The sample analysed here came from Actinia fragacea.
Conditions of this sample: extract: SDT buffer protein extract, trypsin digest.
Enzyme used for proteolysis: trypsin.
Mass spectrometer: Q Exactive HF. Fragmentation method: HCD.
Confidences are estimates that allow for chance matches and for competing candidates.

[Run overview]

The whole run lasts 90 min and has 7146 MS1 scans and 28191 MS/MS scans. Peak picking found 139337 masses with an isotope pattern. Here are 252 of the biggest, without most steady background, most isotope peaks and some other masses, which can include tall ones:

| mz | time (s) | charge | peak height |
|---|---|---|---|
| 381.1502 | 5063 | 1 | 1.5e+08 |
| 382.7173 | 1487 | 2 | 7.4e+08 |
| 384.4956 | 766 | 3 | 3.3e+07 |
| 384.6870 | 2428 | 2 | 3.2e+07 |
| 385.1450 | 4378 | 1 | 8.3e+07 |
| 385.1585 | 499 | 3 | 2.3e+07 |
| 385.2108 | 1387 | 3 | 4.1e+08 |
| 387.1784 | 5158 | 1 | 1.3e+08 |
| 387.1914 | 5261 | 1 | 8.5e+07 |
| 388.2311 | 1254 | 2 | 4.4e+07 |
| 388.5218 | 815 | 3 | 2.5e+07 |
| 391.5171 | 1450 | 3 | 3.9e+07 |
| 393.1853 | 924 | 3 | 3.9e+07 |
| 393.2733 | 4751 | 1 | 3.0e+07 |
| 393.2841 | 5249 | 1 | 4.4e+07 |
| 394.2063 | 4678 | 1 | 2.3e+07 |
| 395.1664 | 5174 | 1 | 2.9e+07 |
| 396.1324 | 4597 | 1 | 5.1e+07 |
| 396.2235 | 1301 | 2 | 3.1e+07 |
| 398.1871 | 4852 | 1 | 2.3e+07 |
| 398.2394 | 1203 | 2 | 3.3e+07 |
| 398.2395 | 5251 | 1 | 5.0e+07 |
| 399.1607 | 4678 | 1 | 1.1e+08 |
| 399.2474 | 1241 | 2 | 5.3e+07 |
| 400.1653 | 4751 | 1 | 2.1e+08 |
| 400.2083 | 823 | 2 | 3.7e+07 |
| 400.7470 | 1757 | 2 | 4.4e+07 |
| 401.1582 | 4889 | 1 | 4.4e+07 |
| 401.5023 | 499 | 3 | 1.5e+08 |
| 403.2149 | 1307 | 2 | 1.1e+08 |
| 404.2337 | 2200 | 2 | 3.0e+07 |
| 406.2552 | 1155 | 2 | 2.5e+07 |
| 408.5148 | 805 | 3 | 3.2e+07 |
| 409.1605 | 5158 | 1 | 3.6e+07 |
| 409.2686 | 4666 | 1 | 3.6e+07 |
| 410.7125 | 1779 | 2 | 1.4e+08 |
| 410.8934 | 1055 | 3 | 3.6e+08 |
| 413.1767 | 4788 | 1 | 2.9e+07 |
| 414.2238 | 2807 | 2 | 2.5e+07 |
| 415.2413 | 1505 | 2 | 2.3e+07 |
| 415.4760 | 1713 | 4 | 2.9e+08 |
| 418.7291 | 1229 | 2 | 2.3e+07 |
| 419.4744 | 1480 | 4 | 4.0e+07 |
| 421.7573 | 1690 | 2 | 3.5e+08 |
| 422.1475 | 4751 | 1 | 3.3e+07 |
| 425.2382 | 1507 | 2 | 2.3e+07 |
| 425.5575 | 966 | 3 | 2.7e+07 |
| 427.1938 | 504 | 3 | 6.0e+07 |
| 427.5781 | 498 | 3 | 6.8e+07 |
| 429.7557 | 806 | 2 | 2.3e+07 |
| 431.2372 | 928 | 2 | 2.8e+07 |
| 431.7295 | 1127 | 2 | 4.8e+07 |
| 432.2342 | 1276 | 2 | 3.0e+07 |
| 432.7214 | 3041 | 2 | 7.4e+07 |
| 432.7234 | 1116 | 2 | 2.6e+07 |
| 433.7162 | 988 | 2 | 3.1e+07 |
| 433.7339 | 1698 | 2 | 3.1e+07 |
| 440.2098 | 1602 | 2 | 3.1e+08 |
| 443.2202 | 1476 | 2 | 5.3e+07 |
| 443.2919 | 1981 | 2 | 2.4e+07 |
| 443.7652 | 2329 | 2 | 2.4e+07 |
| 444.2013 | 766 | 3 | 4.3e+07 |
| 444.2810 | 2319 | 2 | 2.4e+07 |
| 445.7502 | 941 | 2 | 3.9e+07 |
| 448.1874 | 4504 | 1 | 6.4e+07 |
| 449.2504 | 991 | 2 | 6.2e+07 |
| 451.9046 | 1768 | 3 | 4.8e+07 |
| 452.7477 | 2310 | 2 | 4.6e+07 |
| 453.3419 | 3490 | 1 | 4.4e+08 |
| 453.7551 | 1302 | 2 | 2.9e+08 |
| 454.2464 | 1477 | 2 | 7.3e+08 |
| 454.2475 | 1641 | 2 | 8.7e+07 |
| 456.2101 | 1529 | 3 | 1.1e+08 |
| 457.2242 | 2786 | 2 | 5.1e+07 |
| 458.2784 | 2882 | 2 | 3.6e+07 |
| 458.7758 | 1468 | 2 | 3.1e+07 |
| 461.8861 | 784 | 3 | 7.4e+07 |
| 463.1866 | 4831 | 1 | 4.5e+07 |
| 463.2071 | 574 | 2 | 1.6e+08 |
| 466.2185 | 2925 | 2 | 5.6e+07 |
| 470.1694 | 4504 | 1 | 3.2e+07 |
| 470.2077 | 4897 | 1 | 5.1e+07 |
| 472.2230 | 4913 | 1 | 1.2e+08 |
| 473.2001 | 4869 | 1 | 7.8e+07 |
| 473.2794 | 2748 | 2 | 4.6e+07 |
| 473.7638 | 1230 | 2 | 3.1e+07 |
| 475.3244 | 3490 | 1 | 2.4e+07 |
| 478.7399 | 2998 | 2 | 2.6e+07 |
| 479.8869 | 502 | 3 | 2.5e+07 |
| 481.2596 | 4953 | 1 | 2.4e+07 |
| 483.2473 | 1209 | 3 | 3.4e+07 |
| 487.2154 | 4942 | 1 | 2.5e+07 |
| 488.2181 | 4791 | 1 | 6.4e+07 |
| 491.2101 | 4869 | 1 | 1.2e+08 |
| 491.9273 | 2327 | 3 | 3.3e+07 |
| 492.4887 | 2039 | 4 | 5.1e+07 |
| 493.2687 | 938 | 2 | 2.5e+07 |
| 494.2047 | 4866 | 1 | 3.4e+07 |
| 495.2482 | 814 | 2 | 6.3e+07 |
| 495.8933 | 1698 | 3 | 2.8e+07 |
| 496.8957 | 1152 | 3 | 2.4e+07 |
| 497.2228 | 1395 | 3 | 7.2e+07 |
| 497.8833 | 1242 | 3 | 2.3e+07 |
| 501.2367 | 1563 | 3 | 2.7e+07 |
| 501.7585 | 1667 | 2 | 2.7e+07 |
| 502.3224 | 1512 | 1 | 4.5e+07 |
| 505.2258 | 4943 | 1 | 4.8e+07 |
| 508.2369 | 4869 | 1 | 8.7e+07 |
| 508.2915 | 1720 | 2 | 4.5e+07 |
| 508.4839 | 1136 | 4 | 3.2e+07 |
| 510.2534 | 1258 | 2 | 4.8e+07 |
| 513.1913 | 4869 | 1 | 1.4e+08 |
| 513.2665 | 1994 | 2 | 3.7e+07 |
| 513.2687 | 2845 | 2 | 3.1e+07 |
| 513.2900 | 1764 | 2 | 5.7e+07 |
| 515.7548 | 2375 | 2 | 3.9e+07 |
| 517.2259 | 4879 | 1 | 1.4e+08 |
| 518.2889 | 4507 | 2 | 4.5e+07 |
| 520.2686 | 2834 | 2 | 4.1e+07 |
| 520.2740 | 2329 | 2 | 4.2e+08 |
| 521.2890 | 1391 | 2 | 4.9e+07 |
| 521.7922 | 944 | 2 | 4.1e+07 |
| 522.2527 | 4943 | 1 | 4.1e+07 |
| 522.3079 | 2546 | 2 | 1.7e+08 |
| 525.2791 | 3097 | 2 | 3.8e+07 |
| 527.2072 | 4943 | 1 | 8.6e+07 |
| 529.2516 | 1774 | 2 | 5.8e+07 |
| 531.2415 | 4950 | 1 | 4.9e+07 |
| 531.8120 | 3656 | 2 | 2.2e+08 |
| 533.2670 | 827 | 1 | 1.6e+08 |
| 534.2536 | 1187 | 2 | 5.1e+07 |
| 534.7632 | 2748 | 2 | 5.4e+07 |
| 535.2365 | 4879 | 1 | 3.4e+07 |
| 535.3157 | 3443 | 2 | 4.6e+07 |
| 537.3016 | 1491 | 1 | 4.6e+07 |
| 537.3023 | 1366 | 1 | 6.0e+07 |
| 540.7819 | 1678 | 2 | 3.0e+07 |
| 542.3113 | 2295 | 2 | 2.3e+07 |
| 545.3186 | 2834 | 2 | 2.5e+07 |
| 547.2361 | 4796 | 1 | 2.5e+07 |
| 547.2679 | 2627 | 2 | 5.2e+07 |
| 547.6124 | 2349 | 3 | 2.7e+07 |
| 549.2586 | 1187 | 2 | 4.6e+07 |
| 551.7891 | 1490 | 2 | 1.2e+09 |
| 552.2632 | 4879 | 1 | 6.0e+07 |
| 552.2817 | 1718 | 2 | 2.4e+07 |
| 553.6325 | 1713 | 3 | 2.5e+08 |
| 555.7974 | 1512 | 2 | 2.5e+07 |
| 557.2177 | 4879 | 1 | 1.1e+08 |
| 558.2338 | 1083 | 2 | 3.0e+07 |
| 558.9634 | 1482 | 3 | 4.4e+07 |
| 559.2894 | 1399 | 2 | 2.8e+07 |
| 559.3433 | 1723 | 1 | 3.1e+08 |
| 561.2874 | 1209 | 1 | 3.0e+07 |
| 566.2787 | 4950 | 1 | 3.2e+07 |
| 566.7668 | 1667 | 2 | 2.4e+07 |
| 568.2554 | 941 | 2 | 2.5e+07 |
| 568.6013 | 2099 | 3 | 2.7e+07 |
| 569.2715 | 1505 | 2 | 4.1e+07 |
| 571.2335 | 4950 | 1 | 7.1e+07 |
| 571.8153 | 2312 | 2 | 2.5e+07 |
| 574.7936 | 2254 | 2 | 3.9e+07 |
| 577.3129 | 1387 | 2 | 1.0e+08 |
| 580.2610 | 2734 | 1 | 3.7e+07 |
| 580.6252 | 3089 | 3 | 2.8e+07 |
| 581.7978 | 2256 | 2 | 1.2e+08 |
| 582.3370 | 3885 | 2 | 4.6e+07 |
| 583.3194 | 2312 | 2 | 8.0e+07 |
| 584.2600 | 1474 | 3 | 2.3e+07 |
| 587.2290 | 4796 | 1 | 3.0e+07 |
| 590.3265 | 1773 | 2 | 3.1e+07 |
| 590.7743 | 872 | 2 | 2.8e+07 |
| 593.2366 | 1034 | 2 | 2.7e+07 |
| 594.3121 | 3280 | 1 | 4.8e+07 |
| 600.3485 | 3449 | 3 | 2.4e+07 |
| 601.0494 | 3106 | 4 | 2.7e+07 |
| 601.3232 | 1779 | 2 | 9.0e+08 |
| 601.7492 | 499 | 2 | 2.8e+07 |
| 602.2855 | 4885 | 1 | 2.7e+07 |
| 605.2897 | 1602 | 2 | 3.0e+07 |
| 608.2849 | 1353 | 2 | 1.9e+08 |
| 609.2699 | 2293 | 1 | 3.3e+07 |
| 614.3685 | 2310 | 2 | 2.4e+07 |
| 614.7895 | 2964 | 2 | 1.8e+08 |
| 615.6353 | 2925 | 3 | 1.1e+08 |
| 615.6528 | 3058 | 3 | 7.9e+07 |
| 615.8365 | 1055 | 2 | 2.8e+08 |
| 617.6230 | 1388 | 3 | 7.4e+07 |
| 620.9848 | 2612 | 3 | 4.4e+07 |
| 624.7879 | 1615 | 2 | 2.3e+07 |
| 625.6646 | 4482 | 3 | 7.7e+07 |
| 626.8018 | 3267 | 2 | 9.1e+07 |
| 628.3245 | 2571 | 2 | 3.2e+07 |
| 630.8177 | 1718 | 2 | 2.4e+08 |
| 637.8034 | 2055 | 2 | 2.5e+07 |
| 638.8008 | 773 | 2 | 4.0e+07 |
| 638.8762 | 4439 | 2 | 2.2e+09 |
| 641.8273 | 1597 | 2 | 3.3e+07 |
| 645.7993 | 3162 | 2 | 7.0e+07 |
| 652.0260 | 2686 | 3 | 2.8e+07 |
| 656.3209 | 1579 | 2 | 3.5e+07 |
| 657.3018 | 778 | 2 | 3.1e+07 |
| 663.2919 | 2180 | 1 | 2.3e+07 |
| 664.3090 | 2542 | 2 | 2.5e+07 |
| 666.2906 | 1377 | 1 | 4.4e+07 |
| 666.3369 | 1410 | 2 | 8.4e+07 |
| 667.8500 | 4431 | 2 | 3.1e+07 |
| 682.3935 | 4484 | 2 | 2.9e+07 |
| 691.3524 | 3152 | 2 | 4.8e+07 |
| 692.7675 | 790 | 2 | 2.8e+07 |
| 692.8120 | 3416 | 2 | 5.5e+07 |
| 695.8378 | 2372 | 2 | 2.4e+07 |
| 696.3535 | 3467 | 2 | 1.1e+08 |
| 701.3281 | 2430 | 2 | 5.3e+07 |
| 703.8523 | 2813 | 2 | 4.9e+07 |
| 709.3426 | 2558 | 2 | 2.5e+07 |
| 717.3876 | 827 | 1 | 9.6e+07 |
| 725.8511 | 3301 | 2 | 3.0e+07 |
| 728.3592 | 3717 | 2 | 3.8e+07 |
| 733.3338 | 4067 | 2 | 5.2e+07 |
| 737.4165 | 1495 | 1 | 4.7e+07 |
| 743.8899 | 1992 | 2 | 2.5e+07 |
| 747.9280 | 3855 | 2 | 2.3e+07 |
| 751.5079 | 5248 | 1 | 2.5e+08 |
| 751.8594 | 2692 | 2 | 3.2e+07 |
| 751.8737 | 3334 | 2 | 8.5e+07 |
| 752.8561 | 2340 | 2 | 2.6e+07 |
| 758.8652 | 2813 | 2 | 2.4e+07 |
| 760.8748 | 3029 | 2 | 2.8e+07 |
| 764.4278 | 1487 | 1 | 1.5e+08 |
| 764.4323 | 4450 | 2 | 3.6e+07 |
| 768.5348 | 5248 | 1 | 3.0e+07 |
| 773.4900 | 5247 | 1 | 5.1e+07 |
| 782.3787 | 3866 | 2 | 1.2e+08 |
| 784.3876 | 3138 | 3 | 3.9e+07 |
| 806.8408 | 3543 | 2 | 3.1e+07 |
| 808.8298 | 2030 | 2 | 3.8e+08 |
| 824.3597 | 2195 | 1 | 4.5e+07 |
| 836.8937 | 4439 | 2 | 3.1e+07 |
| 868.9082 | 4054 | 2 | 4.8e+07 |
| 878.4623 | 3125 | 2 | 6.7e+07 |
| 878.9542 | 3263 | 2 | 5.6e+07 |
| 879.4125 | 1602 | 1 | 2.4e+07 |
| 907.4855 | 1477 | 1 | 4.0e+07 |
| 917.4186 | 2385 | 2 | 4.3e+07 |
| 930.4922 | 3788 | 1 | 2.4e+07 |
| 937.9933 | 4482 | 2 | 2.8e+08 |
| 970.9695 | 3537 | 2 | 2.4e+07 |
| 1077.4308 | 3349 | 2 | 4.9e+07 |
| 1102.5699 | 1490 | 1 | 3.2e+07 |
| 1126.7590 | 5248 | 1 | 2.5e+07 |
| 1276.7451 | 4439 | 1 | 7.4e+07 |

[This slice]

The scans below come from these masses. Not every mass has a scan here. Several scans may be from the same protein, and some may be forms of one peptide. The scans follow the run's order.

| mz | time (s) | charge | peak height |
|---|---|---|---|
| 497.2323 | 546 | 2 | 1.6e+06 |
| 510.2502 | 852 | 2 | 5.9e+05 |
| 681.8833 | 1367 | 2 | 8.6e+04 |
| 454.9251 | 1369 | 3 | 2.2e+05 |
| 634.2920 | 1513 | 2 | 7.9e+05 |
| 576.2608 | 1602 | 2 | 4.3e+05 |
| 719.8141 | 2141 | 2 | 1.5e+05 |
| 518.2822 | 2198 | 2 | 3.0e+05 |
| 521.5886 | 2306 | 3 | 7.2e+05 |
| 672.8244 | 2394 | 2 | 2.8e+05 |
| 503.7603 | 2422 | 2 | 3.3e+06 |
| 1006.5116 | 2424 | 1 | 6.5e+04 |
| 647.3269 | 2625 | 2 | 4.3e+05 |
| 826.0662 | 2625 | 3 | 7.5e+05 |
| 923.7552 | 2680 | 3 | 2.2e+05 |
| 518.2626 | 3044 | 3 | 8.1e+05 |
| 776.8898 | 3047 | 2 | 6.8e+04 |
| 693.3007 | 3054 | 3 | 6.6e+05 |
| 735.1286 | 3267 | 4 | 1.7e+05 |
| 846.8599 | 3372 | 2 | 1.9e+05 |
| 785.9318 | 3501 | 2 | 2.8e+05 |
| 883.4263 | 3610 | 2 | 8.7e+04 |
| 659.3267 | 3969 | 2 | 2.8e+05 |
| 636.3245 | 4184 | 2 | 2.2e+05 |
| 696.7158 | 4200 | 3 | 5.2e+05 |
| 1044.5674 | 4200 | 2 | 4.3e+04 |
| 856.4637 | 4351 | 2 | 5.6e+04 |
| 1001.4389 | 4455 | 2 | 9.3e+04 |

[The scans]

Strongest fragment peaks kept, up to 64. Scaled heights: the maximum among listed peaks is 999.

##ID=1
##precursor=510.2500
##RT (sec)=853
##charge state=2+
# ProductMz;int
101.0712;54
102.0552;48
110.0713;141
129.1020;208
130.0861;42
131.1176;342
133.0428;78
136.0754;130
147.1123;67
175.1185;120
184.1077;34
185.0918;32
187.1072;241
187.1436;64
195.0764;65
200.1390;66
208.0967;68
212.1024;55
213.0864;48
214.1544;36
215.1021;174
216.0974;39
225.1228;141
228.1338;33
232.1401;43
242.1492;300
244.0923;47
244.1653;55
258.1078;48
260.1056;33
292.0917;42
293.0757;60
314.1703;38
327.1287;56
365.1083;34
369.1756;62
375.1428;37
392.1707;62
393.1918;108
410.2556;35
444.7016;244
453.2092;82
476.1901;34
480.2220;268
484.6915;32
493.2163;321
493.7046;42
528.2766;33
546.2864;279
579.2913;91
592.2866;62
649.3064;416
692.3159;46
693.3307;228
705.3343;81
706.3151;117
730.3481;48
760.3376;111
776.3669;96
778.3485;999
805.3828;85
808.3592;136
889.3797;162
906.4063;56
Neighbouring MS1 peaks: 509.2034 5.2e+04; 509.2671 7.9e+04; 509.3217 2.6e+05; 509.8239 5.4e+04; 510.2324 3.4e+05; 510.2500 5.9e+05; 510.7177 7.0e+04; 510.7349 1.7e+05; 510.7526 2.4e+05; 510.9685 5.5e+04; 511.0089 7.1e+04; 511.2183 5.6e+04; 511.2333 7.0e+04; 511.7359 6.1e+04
Top candidate: LQEGVTC[Carbamidomethyl]GR 0.99
Matched peaks:
ion	m/z
y1	175.1185
y2	232.1401
y3	392.1707
y4	493.2163
y5	592.2866
y6	649.3064
y7	778.3485
y8	906.4063
b2	242.1492
y3-NH3	375.1428
y4-NH3	476.1901
y7-H2O	760.3376
y8-NH3	889.3797
y8-H2O++	444.7016
b2-NH3	225.1228
a2	214.1544
int(QE)	258.1078
imm Q	101.0712
imm E	102.0552
imm C(cam)	133.0428

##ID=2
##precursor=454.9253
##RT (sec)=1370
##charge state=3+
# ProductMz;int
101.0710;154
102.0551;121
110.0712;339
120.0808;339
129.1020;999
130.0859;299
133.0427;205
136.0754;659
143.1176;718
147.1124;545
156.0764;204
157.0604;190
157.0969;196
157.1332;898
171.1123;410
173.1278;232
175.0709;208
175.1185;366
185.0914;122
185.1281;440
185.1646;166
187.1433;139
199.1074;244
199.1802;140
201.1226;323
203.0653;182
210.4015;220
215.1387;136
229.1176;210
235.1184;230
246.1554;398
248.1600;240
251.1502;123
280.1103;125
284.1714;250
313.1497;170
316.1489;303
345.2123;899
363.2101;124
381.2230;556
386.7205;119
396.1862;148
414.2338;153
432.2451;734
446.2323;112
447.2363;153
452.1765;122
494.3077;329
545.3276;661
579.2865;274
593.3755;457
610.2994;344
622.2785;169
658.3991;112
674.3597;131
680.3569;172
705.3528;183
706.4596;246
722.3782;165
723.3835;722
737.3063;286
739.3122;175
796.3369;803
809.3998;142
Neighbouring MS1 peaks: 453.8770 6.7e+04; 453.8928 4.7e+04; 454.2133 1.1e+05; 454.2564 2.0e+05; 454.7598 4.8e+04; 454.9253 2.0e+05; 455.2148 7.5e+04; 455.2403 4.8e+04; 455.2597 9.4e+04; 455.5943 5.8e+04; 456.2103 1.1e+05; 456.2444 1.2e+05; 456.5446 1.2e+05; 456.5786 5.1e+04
Top candidate: YKPTNTLLSPTK 0.99
Matched peaks:
ion	m/z
y1	147.1124
y2	248.1600
y3	345.2123
y4	432.2451
y5	545.3276
b6	705.3528
y1-H2O	129.1020
y1-NH3	130.0859
y4-H2O	414.2338
int(PTN)	313.1497
imm Y	136.0754

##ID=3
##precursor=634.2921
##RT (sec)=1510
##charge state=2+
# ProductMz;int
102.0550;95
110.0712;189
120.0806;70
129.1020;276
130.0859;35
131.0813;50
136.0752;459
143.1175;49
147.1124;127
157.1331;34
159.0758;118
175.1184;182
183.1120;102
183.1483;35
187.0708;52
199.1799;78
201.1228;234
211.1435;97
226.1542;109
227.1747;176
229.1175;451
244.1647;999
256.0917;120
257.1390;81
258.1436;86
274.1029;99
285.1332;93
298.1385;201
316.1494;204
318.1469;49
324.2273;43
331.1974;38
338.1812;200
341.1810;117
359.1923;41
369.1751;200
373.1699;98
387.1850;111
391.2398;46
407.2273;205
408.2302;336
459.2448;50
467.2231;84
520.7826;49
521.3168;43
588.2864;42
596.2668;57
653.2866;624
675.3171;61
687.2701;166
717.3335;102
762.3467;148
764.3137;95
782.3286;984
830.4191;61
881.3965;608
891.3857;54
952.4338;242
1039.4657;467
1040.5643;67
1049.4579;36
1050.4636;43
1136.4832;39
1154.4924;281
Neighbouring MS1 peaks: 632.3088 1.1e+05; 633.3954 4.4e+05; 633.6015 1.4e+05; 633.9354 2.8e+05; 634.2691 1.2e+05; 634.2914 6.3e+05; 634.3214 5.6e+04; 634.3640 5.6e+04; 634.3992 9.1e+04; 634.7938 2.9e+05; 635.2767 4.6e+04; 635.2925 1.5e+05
Top candidate: LDSAVEGQ[Deamidated]EYR 0.99
Matched peaks:
ion	m/z
y1	175.1184
y2	338.1812
y3	467.2231
y4	596.2668
y5	653.2866
y6	782.3286
y7	881.3965
y8	952.4338
y9	1039.4657
y10	1154.4924
b2	229.1175
b3	316.1494
b4	387.1850
y6-H2O	764.3137
y10-H2O	1136.4832
b3-H2O	298.1385
b4-H2O	369.1751
a2	201.1228
a4	359.1923
int(SA-CO)	131.0813
int(SA)	159.0758
int(EG)	187.0708
int(DSA-H2O)	256.0917
int(SAV)	258.1436
int(DSA)	274.1029
int(DSAV)	373.1699
imm E	102.0550
imm Y	136.0752

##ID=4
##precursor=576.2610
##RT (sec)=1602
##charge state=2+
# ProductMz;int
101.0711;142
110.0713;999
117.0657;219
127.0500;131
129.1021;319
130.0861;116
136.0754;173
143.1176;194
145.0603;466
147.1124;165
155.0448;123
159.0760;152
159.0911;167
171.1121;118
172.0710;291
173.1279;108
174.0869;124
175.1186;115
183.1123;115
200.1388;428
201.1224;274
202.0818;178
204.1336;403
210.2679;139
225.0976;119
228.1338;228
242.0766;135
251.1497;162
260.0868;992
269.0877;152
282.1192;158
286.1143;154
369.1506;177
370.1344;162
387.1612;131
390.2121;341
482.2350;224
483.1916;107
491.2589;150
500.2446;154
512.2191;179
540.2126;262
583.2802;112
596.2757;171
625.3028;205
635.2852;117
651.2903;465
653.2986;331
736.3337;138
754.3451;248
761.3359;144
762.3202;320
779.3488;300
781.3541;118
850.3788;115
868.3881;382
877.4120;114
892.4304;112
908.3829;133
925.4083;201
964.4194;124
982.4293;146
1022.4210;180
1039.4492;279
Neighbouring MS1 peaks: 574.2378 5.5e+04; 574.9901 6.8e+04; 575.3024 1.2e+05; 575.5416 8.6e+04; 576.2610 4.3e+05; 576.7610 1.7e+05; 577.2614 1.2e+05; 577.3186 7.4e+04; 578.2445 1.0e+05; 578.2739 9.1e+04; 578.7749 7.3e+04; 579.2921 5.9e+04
Top candidate: SGDLQC[Carbamidomethyl]TWGK 0.99
Matched peaks:
ion	m/z
y1	147.1124
y2	204.1336
y3	390.2121
y4	491.2589
y5	651.2903
y6	779.3488
y7	892.4304
b2	145.0603
b3	260.0868
y1-H2O	129.1021
y1-NH3	130.0861
y6-H2O	761.3359
b2-H2O	127.0500
b3-H2O	242.0766
a2	117.0657
imm Q	101.0711
imm W	159.0911

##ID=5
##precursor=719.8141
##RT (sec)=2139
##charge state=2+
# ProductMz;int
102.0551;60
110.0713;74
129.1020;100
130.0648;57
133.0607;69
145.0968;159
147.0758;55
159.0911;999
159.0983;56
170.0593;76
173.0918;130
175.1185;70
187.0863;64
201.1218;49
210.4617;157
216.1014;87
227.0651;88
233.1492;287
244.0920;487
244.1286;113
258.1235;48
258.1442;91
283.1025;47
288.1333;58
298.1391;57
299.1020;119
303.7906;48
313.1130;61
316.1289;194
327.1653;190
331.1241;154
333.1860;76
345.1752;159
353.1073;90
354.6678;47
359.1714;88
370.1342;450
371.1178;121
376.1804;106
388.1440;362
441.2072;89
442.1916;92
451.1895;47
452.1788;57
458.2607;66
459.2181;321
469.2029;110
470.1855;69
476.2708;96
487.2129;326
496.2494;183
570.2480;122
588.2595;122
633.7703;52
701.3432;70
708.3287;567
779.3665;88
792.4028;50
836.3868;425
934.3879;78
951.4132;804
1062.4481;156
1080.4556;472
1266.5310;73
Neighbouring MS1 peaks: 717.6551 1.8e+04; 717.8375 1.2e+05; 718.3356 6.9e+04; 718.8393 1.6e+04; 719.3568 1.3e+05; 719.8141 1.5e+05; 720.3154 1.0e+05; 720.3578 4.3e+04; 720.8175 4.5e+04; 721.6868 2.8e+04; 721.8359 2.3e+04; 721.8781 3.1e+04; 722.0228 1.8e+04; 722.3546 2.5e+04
Top candidate: TAWEN[Deamidated]GAPDYTGR 0.99
Matched peaks:
ion	m/z
y1	175.1185
y3	333.1860
y4	496.2494
y6	708.3287
y6++	354.6678
y7	779.3665
y8	836.3868
y9	951.4132
y10	1080.4556
y11	1266.5310
y11++	633.7703
b2	173.0918
b3	359.1714
y9-NH3	934.3879
y10-H2O	1062.4481
a2	145.0968
int(N[Deamidated]GA)	244.0920
int(AW)	258.1235
int(WE-CO)	288.1333
int(WE)	316.1289
imm E	102.0551
imm W	159.0911

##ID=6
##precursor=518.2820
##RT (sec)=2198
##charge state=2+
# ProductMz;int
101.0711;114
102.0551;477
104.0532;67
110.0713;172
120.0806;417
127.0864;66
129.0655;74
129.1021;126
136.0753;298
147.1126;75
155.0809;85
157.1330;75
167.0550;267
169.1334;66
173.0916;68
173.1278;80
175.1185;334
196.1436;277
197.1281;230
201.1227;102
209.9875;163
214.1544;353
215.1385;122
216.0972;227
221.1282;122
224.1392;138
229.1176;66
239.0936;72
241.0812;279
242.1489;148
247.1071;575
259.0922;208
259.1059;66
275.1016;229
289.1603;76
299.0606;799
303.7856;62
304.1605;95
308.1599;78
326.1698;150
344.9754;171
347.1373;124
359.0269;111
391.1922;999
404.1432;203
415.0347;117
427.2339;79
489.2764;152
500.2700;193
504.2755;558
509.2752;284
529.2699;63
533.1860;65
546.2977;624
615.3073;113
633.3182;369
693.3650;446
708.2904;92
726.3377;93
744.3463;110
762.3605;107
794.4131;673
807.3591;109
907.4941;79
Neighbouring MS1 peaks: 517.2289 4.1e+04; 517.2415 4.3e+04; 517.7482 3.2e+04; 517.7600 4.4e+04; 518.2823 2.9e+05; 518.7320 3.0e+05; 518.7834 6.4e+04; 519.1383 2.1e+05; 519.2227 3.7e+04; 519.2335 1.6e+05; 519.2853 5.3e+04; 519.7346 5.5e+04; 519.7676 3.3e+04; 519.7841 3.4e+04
Top candidate: QLTFGSINR 0.99
Matched peaks:
ion	m/z
y1	175.1185
y2	289.1603
y4	489.2764
y5	546.2977
y6	693.3650
y7	794.4131
y8	907.4941
b2	242.1489
b2-H2O	224.1392
b3-NH3	326.1698
b5-H2O	529.2699
a1	101.0711
a2	214.1544
precursor-H2O++	509.2752
imm F	120.0806

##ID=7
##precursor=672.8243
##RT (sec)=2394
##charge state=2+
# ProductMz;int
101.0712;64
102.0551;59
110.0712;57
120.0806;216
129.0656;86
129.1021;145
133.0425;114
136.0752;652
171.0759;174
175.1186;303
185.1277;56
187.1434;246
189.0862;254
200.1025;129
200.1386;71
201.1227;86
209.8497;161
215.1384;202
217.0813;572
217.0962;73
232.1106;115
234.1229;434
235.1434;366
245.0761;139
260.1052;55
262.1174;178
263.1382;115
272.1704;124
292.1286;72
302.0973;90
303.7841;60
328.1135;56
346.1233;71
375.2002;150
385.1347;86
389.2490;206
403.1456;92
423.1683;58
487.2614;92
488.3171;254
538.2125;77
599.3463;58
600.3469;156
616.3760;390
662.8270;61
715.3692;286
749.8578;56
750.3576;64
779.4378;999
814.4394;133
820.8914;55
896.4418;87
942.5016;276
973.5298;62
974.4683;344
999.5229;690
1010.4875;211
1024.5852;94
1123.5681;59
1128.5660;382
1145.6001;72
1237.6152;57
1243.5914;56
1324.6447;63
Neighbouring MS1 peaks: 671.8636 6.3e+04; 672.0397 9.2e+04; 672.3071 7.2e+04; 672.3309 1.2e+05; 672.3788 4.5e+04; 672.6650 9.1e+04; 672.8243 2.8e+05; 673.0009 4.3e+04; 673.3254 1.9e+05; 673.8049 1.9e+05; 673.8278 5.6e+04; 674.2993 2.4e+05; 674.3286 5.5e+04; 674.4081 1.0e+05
Top candidate: TDEGYYQVTLR 0.99
Matched peaks:
ion	m/z
y1	175.1186
y3	389.2490
y4	488.3171
y5	616.3760
y6	779.4378
y7	942.5016
y8	999.5229
y9	1128.5660
y10	1243.5914
b2	217.0813
b3	346.1233
b4	403.1456
y5-NH3	599.3463
b3-H2O	328.1135
b4-H2O	385.1347
a2	189.0862
int(TL-CO)	187.1434
int(VT)	201.1227
int(TL)	215.1384
int(DE)	245.0761
int(YQ)	292.1286
int(DEG)	302.0973
imm Q	101.0712
imm E	102.0551
imm Y	136.0752

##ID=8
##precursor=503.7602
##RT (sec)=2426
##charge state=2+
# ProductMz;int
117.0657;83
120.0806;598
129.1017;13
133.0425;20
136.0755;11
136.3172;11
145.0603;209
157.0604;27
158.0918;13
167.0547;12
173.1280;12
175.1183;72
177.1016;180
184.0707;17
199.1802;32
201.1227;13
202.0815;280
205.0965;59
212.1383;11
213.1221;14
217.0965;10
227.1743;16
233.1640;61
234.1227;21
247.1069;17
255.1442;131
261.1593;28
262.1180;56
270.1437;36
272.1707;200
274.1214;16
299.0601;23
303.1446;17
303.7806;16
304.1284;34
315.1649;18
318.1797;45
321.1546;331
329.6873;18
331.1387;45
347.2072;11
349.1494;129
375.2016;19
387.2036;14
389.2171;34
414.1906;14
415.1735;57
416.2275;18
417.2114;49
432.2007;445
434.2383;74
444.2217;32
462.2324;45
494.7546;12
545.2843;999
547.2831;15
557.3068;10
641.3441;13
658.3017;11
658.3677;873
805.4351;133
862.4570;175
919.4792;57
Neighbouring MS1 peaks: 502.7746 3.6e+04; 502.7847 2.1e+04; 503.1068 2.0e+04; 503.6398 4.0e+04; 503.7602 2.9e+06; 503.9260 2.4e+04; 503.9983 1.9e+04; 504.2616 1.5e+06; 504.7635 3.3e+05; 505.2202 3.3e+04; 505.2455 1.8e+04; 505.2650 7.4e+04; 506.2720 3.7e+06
Top candidate: SGGFLLC[Carbamidomethyl]PR 0.99
Matched peaks:
ion	m/z
y1	175.1183
y2	272.1707
y3	432.2007
y4	545.2843
y5	658.3677
y5++	329.6873
y6	805.4351
y7	862.4570
y8	919.4792
b2	145.0603
b3	202.0815
b4	349.1494
b5	462.2324
y1-NH3	158.0918
y2-NH3	255.1442
y3-H2O	414.1906
y3-NH3	415.1735
y5-NH3	641.3441
b3-H2O	184.0707
b4-H2O	331.1387
b5-H2O	444.2217
b6-H2O	557.3068
a2	117.0657
a4	321.1546
a5	434.2383
precursor-H2O++	494.7546
int(GF-CO)	177.1016
int(LL-CO)	199.1802
int(GF)	205.0965
int(LL)	227.1743
int(FL-CO)	233.1640
int(FL)	261.1593
int(GGF)	262.1180
int(LC[Carbamidomethyl])	274.1214
int(GFL)	318.1797
int(GGFL)	375.2016
int(LLC[Carbamidomethyl])	387.2036
imm F	120.0806
imm C(cam)	133.0425

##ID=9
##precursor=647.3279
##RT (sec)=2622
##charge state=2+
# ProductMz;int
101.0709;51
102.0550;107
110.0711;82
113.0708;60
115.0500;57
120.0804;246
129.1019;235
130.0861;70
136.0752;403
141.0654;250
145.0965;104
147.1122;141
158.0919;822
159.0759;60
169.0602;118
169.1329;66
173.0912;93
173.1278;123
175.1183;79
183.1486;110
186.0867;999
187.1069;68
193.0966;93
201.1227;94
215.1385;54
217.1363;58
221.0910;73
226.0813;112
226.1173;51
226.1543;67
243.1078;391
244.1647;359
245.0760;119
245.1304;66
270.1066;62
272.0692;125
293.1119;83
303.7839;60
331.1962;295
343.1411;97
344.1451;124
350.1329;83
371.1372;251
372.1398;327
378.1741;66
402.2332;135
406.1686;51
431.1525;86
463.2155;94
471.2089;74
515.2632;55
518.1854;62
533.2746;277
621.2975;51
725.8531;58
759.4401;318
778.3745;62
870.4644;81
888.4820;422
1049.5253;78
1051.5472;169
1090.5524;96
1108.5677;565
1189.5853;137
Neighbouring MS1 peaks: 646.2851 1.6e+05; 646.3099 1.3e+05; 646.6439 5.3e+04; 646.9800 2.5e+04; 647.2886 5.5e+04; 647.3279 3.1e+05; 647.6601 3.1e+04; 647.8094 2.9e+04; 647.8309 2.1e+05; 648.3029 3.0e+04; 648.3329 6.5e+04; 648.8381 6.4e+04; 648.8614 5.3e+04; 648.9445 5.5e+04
Top candidate: NAGYEIIMASPK 0.99
Matched peaks:
ion	m/z
y1	147.1122
y2	244.1647
y3	331.1962
y4	402.2332
y5	533.2746
y7	759.4401
y8	888.4820
y9	1051.5472
y10	1108.5677
b2	186.0867
b3	243.1078
b4	406.1686
y1-H2O	129.1019
y1-NH3	130.0861
y2-H2O	226.1543
y5-H2O	515.2632
y8-H2O	870.4644
y10-H2O	1090.5524
b2-NH3	169.0602
b3-NH3	226.0813
b5-NH3	518.1854
a2	158.0919
a4	378.1741
int(AS-H2O)	141.0654
int(AS)	159.0759
int(GY-CO)	193.0966
int(IM-CO)	217.1363
int(GY)	221.0910
int(IM)	245.1304
int(YE)	293.1119
int(GYE)	350.1329
int(GYEI)	463.2155
imm E	102.0550
imm Y	136.0752

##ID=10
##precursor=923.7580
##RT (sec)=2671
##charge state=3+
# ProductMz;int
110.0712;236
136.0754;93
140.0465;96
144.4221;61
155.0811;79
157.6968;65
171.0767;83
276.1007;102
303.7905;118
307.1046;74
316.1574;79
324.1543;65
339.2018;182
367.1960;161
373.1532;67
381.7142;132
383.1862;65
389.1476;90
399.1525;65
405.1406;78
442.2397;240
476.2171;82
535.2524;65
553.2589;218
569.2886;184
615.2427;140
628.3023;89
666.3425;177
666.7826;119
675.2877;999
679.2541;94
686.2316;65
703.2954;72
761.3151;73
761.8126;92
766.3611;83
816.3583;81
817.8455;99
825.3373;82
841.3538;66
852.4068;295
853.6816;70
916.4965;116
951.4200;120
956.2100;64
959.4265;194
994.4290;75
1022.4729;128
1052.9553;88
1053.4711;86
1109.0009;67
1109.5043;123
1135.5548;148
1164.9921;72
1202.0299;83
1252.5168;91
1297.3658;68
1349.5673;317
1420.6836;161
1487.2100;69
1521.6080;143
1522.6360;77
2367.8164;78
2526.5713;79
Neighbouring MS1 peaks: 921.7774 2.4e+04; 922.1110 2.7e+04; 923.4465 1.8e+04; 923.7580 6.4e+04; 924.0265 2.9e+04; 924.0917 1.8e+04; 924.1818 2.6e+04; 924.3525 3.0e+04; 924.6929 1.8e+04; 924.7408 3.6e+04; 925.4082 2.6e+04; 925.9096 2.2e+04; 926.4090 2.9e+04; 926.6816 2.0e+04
Top candidate: not identified

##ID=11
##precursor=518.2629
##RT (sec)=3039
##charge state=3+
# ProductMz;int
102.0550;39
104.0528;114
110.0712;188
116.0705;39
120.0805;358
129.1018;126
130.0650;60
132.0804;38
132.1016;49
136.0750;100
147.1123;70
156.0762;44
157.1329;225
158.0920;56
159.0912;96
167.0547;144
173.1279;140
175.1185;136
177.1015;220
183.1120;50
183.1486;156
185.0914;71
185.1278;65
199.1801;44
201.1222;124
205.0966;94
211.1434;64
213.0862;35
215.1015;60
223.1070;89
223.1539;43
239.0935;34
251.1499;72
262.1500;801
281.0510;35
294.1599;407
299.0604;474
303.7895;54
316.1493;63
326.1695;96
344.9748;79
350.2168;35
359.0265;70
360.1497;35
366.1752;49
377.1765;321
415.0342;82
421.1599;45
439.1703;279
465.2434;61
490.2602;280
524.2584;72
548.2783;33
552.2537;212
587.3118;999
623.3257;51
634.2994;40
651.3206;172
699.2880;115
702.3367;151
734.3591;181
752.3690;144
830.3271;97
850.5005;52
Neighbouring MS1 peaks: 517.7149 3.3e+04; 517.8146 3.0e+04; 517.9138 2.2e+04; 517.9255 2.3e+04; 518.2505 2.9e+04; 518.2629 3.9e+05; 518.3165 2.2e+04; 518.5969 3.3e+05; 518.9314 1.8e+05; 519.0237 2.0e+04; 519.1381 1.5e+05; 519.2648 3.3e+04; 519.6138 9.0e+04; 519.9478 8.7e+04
Top candidate: WDHLVTVDPLDSR 0.99
Matched peaks:
ion	m/z
y1	175.1185
y2	262.1500
y3	377.1765
y4	490.2602
y5	587.3118
y5++	294.1599
y6	702.3367
b3	439.1703
b4	552.2537
b5	651.3206
b6	752.3690
y1-NH3	158.0920
y3-NH3	360.1497
b3-H2O	421.1599
b6-H2O	734.3591
a4	524.2584
a5	623.3257
int(VT-CO)	173.1279
int(VT-H2O)	183.1120
int(PL-CO)	183.1486
int(DP-CO)	185.0914
int(VT)	201.1222
int(PL)	211.1434
int(DP)	213.0862
int(VD)	215.1015
int(HL-CO)	223.1539
int(HL)	251.1499
int(TVD)	316.1493
int(DPL)	326.1695
int(HLV)	350.2168
int(DHL)	366.1752
int(DHLV)	465.2434
imm H	110.0712
imm W	159.0912

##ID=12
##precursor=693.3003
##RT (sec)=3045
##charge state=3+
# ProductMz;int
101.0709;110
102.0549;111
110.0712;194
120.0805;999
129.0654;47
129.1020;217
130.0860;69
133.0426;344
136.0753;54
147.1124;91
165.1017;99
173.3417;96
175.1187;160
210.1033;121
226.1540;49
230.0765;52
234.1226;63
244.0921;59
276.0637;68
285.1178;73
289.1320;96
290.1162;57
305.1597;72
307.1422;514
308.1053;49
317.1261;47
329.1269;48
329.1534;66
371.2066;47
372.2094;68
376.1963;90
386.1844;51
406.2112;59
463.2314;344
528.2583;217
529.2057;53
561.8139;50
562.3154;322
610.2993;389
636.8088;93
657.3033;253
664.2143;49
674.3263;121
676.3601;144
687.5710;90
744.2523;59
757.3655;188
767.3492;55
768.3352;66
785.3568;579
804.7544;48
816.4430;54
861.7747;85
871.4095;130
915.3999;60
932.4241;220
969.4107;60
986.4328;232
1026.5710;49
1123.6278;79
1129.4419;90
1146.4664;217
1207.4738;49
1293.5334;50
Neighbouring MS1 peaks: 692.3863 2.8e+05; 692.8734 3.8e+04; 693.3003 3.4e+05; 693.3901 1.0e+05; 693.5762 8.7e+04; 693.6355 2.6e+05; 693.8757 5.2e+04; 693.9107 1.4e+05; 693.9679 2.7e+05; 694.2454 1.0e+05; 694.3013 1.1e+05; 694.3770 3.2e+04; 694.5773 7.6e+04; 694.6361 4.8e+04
Top candidate: KPC[Carbamidomethyl]AAEQFC[Carbamidomethyl]DNFFGVC[Carbamidomethyl]K 0.99
Matched peaks:
ion	m/z
y1	147.1124
y2	307.1422
y3	406.2112
y4	463.2314
y5	610.2993
y6	757.3655
y7	871.4095
y8	986.4328
y9	1146.4664
y10	1293.5334
b2	226.1540
b3	386.1844
b5	528.2583
b6	657.3033
b6++	329.1534
b7	785.3568
b8	932.4241
b10	1207.4738
y1-H2O	129.1020
y1-NH3	130.0860
y2-H2O	289.1320
y2-NH3	290.1162
y8-NH3	969.4107
y9-NH3	1129.4419
b7-H2O	767.3492
b7-NH3	768.3352
b8-NH3	915.3999
int(DN)	230.0765
int(C[Carbamidomethyl]D)	276.0637
int(FC[Carbamidomethyl])	308.1053
int(GVC[Carbamidomethyl])	317.1261
int(PC[Carbamidomethyl]A)	329.1269
int(PC[Carbamidomethyl]AAE)	529.2057
imm Q	101.0709
imm E	102.0549
imm F	120.0805
imm C(cam)	133.0426

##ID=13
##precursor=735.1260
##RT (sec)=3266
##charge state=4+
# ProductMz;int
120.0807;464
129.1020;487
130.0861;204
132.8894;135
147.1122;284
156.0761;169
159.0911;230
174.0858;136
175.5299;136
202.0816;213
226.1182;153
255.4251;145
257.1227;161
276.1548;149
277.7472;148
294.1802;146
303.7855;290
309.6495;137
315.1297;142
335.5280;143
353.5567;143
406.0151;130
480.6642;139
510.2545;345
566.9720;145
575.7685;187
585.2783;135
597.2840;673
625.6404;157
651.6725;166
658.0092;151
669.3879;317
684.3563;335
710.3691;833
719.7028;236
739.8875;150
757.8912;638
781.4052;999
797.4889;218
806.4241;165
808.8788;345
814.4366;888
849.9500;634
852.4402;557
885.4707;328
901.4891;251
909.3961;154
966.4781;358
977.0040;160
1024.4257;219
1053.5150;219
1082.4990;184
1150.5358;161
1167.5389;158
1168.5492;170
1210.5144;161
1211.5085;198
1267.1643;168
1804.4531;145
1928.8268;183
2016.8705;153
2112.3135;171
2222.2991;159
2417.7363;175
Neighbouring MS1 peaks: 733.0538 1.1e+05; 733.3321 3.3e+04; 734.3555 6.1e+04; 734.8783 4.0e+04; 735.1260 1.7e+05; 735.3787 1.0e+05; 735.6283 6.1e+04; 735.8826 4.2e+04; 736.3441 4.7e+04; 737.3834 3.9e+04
Top candidate: KLGEQLKPQESEFLAAN[Deamidated]SNAALSSFEK 0.90; alternatively KLGEQLKPQESEFLAANSNAALSSFEK isolated at M+1 0.10
Either deamidation, or the instrument picked a heavier isotope.
Matched peaks, assuming the first:
ion	m/z
y1	147.1122
y2	276.1548
y4	510.2545
y5	597.2840
y6	710.3691
y7	781.4052
y8	852.4402
y9	966.4781
y10	1053.5150
y11	1168.5492
b6	669.3879
b7	797.4889
b12++	684.3563
b13++	757.8912
b14++	814.4366
b15++	849.9500
b15+++	566.9720
b16++	885.4707
b18+++	658.0092
b20+++	719.7028
y1-H2O	129.1020
y1-NH3	130.0861
y11-H2O	1150.5358
y11-H2O++	575.7685
int(SN-CO)	174.0858
int(SN)	202.0816
int(PQ)	226.1182
int(NAA)	257.1227
int(GEQ)	315.1297
imm F	120.0807

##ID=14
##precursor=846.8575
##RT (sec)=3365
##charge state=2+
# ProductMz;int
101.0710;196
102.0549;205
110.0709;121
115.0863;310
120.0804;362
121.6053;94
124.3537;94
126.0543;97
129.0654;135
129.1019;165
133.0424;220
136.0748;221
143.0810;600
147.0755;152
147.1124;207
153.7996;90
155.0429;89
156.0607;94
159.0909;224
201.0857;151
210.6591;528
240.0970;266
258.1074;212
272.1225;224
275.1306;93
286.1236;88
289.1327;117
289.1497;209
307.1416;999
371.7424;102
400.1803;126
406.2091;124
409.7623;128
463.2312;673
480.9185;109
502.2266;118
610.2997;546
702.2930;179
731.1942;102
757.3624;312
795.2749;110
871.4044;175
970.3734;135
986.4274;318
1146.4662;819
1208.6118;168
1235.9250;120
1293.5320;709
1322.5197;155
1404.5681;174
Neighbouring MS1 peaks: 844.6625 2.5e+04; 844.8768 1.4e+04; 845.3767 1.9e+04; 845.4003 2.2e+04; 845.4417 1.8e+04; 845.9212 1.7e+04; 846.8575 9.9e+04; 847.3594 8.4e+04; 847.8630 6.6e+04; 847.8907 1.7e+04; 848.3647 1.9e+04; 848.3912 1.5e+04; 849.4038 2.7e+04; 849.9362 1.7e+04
Compared with scan 12, the neutral mass is about 385.18 Da lighter. The peaks in common include scan 12's y3, y4, y5, y6, y7, y8, y9 and y10. Shifted by that mass: scan 12's b5 to 143.0810 (b2 here), b6 to 272.1225 (b3 here), b7 to 400.1803 (b4 here).
Top candidate: AAEQFC[Carbamidomethyl]DNFFGVC[Carbamidomethyl]K 0.99
Matched peaks:
ion	m/z
y1	147.1124
y2	307.1416
y3	406.2091
y4	463.2312
y5	610.2997
y6	757.3624
y7	871.4044
y8	986.4274
y9	1146.4662
y10	1293.5320
b2	143.0810
b3	272.1225
b4	400.1803
y1-H2O	129.1019
y2-H2O	289.1327
y11-NH3	1404.5681
y11-H2O++	702.2930
a2	115.0863
int(AE)	201.0857
int(EQ-H2O)	240.0970
int(EQ)	258.1074
imm Q	101.0710
imm E	102.0549
imm F	120.0804
imm C(cam)	133.0424

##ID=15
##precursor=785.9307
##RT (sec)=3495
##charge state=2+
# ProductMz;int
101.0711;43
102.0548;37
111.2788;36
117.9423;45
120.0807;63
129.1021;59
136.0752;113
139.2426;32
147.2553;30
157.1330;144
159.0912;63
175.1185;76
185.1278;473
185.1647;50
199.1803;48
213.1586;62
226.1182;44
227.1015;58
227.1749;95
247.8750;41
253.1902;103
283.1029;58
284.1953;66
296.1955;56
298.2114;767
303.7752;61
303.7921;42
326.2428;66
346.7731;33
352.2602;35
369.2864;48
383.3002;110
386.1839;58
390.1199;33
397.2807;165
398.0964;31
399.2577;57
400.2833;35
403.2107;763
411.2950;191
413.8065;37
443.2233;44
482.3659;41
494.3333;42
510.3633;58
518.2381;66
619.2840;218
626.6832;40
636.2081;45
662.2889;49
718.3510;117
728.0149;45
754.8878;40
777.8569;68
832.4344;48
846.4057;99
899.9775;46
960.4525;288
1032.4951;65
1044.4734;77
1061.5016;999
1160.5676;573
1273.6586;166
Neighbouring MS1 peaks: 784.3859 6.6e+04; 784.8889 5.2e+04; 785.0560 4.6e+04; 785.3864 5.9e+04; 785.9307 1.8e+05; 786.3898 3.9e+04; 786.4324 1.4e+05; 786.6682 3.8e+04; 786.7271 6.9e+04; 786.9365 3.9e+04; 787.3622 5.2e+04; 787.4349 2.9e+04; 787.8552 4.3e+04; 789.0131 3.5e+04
Top candidate: LALLVTNQVTDPMR 0.99
Matched peaks:
ion	m/z
y1	175.1185
y3	403.2107
y4	518.2381
y5	619.2840
y6	718.3510
y7	846.4057
y8	960.4525
y9	1061.5016
y10	1160.5676
y11	1273.6586
b2	185.1278
b3	298.2114
b4	411.2950
b5	510.3633
y3-NH3	386.1839
y9-NH3	1044.4734
a2	157.1330
a4	383.3002
a5	482.3659
int(LV-CO)	185.1647
int(LL-CO)	199.1803
int(LV)	213.1586
int(LL)	227.1749
int(LLV)	326.2428
int(ALLV)	397.2807
int(VTNQ)	443.2233
imm Q	101.0711

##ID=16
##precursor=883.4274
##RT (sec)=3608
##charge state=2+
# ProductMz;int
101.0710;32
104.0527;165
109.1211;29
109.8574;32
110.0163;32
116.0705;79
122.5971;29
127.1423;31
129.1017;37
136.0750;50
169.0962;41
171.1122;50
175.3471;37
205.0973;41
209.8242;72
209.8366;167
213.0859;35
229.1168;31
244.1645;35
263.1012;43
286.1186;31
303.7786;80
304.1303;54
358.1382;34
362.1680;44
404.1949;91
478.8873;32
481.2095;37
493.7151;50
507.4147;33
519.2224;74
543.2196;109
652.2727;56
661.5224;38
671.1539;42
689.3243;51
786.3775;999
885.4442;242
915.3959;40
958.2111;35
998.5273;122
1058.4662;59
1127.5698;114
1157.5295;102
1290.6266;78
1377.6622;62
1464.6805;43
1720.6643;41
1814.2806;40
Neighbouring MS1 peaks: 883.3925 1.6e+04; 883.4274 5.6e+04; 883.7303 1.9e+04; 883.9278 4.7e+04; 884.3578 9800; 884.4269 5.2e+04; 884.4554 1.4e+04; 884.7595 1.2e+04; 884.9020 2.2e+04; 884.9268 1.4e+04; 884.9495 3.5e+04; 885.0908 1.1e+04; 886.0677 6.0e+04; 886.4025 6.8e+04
Top candidate: LGM[Oxidation]SSFELVPGIDC[Carbamidomethyl]PK 0.99
Matched peaks:
ion	m/z
y2	244.1645
y3	404.1949
y4	519.2224
y6	689.3243
y7	786.3775
y8	885.4442
y9	998.5273
y10	1127.5698
b2	171.1122
y1-H2O	129.1017
int(ID)	229.1168
int(PGIDC[Carbamidomethyl])	543.2196
imm M	104.0527

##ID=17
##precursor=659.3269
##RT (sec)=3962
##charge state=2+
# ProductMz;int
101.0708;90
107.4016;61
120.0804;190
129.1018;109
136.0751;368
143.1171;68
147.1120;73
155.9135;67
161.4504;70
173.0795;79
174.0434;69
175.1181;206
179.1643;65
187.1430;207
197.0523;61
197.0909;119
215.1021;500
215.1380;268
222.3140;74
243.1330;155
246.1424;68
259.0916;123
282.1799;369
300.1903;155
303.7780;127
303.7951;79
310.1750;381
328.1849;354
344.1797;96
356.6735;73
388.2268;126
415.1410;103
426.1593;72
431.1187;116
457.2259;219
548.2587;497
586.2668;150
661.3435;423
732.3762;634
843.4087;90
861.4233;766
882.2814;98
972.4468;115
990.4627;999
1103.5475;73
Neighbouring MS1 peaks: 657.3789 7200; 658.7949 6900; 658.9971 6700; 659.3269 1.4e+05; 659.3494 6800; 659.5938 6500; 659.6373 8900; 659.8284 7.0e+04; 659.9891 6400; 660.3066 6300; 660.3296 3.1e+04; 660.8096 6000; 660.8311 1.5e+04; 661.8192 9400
Top candidate: [Acetyl]-ATLEEAIC[Carbamidomethyl]NVR 0.99
Matched peaks:
ion	m/z
y1	175.1181
y3	388.2268
y4	548.2587
y5	661.3435
y6	732.3762
y7	861.4233
y8	990.4627
y9	1103.5475
b2	215.1021
b3	328.1849
b4	457.2259
b5	586.2668
y7-H2O	843.4087
y8-H2O	972.4468
b2-H2O	197.0909
b3-H2O	310.1750
a3	300.1903
int(TL-CO)	187.1430
int(TL)	215.1380
int(LE)	243.1330
int(EE)	259.0916
int(TLE)	344.1797

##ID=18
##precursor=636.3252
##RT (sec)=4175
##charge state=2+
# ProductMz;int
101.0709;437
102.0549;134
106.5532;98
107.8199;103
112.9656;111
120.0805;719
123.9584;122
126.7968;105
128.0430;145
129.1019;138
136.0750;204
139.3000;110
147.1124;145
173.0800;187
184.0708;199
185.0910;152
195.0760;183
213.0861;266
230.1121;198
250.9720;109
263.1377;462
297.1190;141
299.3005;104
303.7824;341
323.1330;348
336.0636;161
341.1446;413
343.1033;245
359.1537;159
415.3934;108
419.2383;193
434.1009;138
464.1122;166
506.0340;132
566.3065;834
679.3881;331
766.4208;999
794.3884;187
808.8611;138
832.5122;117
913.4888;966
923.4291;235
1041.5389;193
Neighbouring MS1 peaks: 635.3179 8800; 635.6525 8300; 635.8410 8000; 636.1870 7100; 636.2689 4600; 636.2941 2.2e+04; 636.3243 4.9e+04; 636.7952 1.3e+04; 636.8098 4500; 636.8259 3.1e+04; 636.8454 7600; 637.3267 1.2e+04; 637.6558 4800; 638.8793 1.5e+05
Top candidate: ETQFSIFRPF 0.99
Matched peaks:
ion	m/z
y2	263.1377
y3	419.2383
y4	566.3065
y5	679.3881
y6	766.4208
y7	913.4888
y8	1041.5389
b3	359.1537
b2-H2O	213.0861
b3-H2O	341.1446
a1	102.0549
int(TQ)	230.1121
imm Q	101.0709
imm F	120.0805

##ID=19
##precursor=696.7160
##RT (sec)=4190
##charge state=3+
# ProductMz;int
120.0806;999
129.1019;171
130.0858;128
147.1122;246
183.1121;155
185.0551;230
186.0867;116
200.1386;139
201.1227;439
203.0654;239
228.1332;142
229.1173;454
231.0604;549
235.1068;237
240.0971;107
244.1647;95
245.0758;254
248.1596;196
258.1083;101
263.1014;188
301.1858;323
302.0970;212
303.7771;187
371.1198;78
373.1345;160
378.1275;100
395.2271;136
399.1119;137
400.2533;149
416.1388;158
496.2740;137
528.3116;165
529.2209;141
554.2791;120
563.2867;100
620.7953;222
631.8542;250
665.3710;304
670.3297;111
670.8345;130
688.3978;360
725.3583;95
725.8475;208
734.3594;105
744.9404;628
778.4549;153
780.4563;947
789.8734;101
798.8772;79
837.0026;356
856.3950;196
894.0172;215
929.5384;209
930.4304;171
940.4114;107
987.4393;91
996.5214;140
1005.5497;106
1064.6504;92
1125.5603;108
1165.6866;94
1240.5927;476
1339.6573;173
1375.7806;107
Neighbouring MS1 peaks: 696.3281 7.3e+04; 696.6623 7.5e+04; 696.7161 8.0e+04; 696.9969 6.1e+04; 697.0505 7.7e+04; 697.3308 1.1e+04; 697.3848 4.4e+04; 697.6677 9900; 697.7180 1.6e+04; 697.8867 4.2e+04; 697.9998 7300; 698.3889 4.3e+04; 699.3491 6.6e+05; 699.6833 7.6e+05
Top candidate: DDANLALLTRPELGITFTK 0.99
Matched peaks:
ion	m/z
y1	147.1122
y2	248.1596
y3	395.2271
y4	496.2740
y9	1005.5497
y11++	631.8542
y12	1375.7806
y12++	688.3978
y13++	744.9404
y14++	780.4563
y15++	837.0026
y16++	894.0172
y17++	929.5384
b2	231.0604
b3	302.0970
b4	416.1388
b5	529.2209
y1-H2O	129.1019
y1-NH3	130.0858
b4-NH3	399.1119
a2	203.0654
int(AN)	186.0867
int(NL-CO)	200.1386
int(NL)	228.1332
imm F	120.0806

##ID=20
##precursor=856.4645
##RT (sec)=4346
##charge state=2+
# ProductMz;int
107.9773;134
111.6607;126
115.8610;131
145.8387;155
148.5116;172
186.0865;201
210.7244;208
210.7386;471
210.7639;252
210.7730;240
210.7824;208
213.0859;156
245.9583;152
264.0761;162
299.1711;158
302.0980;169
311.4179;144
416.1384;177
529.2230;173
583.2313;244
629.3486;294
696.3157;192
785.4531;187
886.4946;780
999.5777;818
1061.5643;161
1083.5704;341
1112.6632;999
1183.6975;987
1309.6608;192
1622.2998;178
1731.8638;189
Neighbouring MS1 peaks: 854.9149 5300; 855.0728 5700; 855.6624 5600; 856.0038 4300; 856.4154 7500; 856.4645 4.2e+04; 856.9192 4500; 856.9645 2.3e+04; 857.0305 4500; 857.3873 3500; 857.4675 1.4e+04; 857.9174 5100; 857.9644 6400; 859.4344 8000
Against scan 19, this peptide measures about 376.21 Da lighter. Recurring here: scan 19's b3, b4 and b5. Moved by the same mass: that scan's y9 to 629.3486 (y6 here), y12 to 999.5777 (y9 here).
Top candidate: DDANLALLTRPELGIT 0.99
Matched peaks:
ion	m/z
y6	629.3486
y7	785.4531
y8	886.4946
y9	999.5777
y10	1112.6632
y11	1183.6975
b3	302.0980
b4	416.1384
b5	529.2230
b10	1083.5704
b12	1309.6608
b6-NH3	583.2313
b7-NH3	696.3157
int(AN)	186.0865
int(ANL)	299.1711

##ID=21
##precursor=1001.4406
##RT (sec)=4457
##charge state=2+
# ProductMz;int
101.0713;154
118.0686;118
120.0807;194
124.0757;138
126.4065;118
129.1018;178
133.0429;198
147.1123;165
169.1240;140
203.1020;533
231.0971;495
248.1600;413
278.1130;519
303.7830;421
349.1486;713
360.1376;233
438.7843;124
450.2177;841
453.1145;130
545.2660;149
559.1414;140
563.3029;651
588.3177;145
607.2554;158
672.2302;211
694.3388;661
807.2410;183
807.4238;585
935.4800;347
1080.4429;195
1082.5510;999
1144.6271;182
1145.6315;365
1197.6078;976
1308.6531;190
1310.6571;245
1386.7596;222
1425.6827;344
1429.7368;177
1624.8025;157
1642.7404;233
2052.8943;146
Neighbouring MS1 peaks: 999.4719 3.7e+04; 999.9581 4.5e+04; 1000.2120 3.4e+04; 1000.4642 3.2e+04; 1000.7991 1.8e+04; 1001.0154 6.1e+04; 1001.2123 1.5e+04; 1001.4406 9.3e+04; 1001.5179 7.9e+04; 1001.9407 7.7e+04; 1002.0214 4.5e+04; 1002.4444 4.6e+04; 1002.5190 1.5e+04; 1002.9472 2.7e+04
Top candidate: TEEGC[Carbamidomethyl]DDIFQLMISDTK 0.99
Matched peaks:
ion	m/z
y1	147.1123
y2	248.1600
y4	450.2177
y5	563.3029
y6	694.3388
y7	807.4238
y8	935.4800
y9	1082.5510
y11	1310.6571
y12	1425.6827
y14	1642.7404
b2	231.0971
b3	360.1376
b7	807.2410
y1-H2O	129.1018
a2	203.1020
imm Q	101.0713
imm F	120.0807
imm C(cam)	133.0429

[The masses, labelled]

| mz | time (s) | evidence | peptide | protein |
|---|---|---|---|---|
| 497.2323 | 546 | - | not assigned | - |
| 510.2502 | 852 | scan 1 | LQEGVTC[Carbamidomethyl]GR | Uncharacterized protein LOC116308183 (A0A6P8J372) |
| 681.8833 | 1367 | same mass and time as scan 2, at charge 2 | YKPTNTLLSPTK | Hemicentin-1-like (A0A6P8I233) |
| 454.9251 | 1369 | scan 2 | YKPTNTLLSPTK | Hemicentin-1-like (A0A6P8I233) |
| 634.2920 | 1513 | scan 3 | LDSAVEGQ[Deamidated]EYR | glycogenin glucosyltransferase (A0A6P8HJB6) |
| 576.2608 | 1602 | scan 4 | SGDLQC[Carbamidomethyl]TWGK | Uncharacterized protein LOC116308183 (A0A6P8J372) |
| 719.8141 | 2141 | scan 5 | TAWEN[Deamidated]GAPDYTGR | glycogenin glucosyltransferase (A0A6P8HJB6) |
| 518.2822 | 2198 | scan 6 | QLTFGSINR | Hemicentin-1-like (A0A6P8I233) |
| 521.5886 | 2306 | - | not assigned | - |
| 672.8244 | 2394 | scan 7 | TDEGYYQVTLR | a variant or close relative of Hemicentin-1-like (A0A6P8I233) |
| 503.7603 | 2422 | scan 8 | SGGFLLC[Carbamidomethyl]PR | Uncharacterized protein ZK643.6-like (A0A6P8I9R6) |
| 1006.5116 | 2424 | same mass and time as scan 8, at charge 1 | SGGFLLC[Carbamidomethyl]PR | Uncharacterized protein ZK643.6-like (A0A6P8I9R6) |
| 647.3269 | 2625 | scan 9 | NAGYEIIMASPK | Glyoxalase 3-like (A0A6P8HEU5) |
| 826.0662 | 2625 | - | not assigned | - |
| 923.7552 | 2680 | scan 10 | not assigned | - |
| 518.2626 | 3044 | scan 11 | WDHLVTVDPLDSR | glycogenin glucosyltransferase (A0A6P8HJB6) |
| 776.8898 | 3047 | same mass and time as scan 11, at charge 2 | WDHLVTVDPLDSR | glycogenin glucosyltransferase (A0A6P8HJB6) |
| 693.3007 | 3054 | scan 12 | KPC[Carbamidomethyl]AAEQFC[Carbamidomethyl]DNFFGVC[Carbamidomethyl]K | Uncharacterized protein LOC116308183 (A0A6P8J372) |
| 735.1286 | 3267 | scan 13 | KLGEQLKPQESEFLAAN[Deamidated]SNAALSSFEK | Protein LZIC-like (A0A6P8HHN3) |
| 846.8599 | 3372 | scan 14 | AAEQFC[Carbamidomethyl]DNFFGVC[Carbamidomethyl]K | Uncharacterized protein LOC116308183 (A0A6P8J372) |
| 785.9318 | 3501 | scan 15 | LALLVTNQVTDPMR | glycogenin glucosyltransferase (A0A6P8HJB6) |
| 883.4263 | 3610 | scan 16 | LGM[Oxidation]SSFELVPGIDC[Carbamidomethyl]PK | Amine oxidase (A0A6P8J5B0) |
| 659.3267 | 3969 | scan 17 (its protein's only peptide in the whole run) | [Acetyl]-ATLEEAIC[Carbamidomethyl]NVR | Cytoplasmic FMR1-interacting protein (A0A6P8HAN4) (rests on one peptide) |
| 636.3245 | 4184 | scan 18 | ETQFSIFRPF | Uncharacterized protein LOC116308183 (A0A6P8J372) |
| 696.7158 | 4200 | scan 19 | DDANLALLTRPELGITFTK | glycogenin glucosyltransferase (A0A6P8HJB6) |
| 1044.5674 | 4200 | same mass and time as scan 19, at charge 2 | DDANLALLTRPELGITFTK | glycogenin glucosyltransferase (A0A6P8HJB6) |
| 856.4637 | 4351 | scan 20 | DDANLALLTRPELGIT | glycogenin glucosyltransferase (A0A6P8HJB6) |
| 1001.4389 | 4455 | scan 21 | TEEGC[Carbamidomethyl]DDIFQLMISDTK | Uncharacterized protein LOC116296661 (A0A6P8I7A6) |

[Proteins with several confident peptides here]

- Scans 1, 4, 12, 14 and 18: 5 peptides of Uncharacterized protein LOC116308183 (LOC116308183, A0A6P8J372, Actinia tenebrosa). These scans cover residues 135-144, 165-181, 200-209 and 256-264 of its 328 residues.
- Scans 2, 6 and 7: 3 peptides of Hemicentin-1-like (LOC116295302, A0A6P8I233, Actinia tenebrosa) or of its close relatives.
- Scans 3, 5, 11, 15, 19 and 20: 6 peptides of glycogenin glucosyltransferase (LOC116291870, A0A6P8HJB6, Actinia tenebrosa). These scans cover residues 40-53, 60-91, 405-417 and 427-437 of its 446 residues.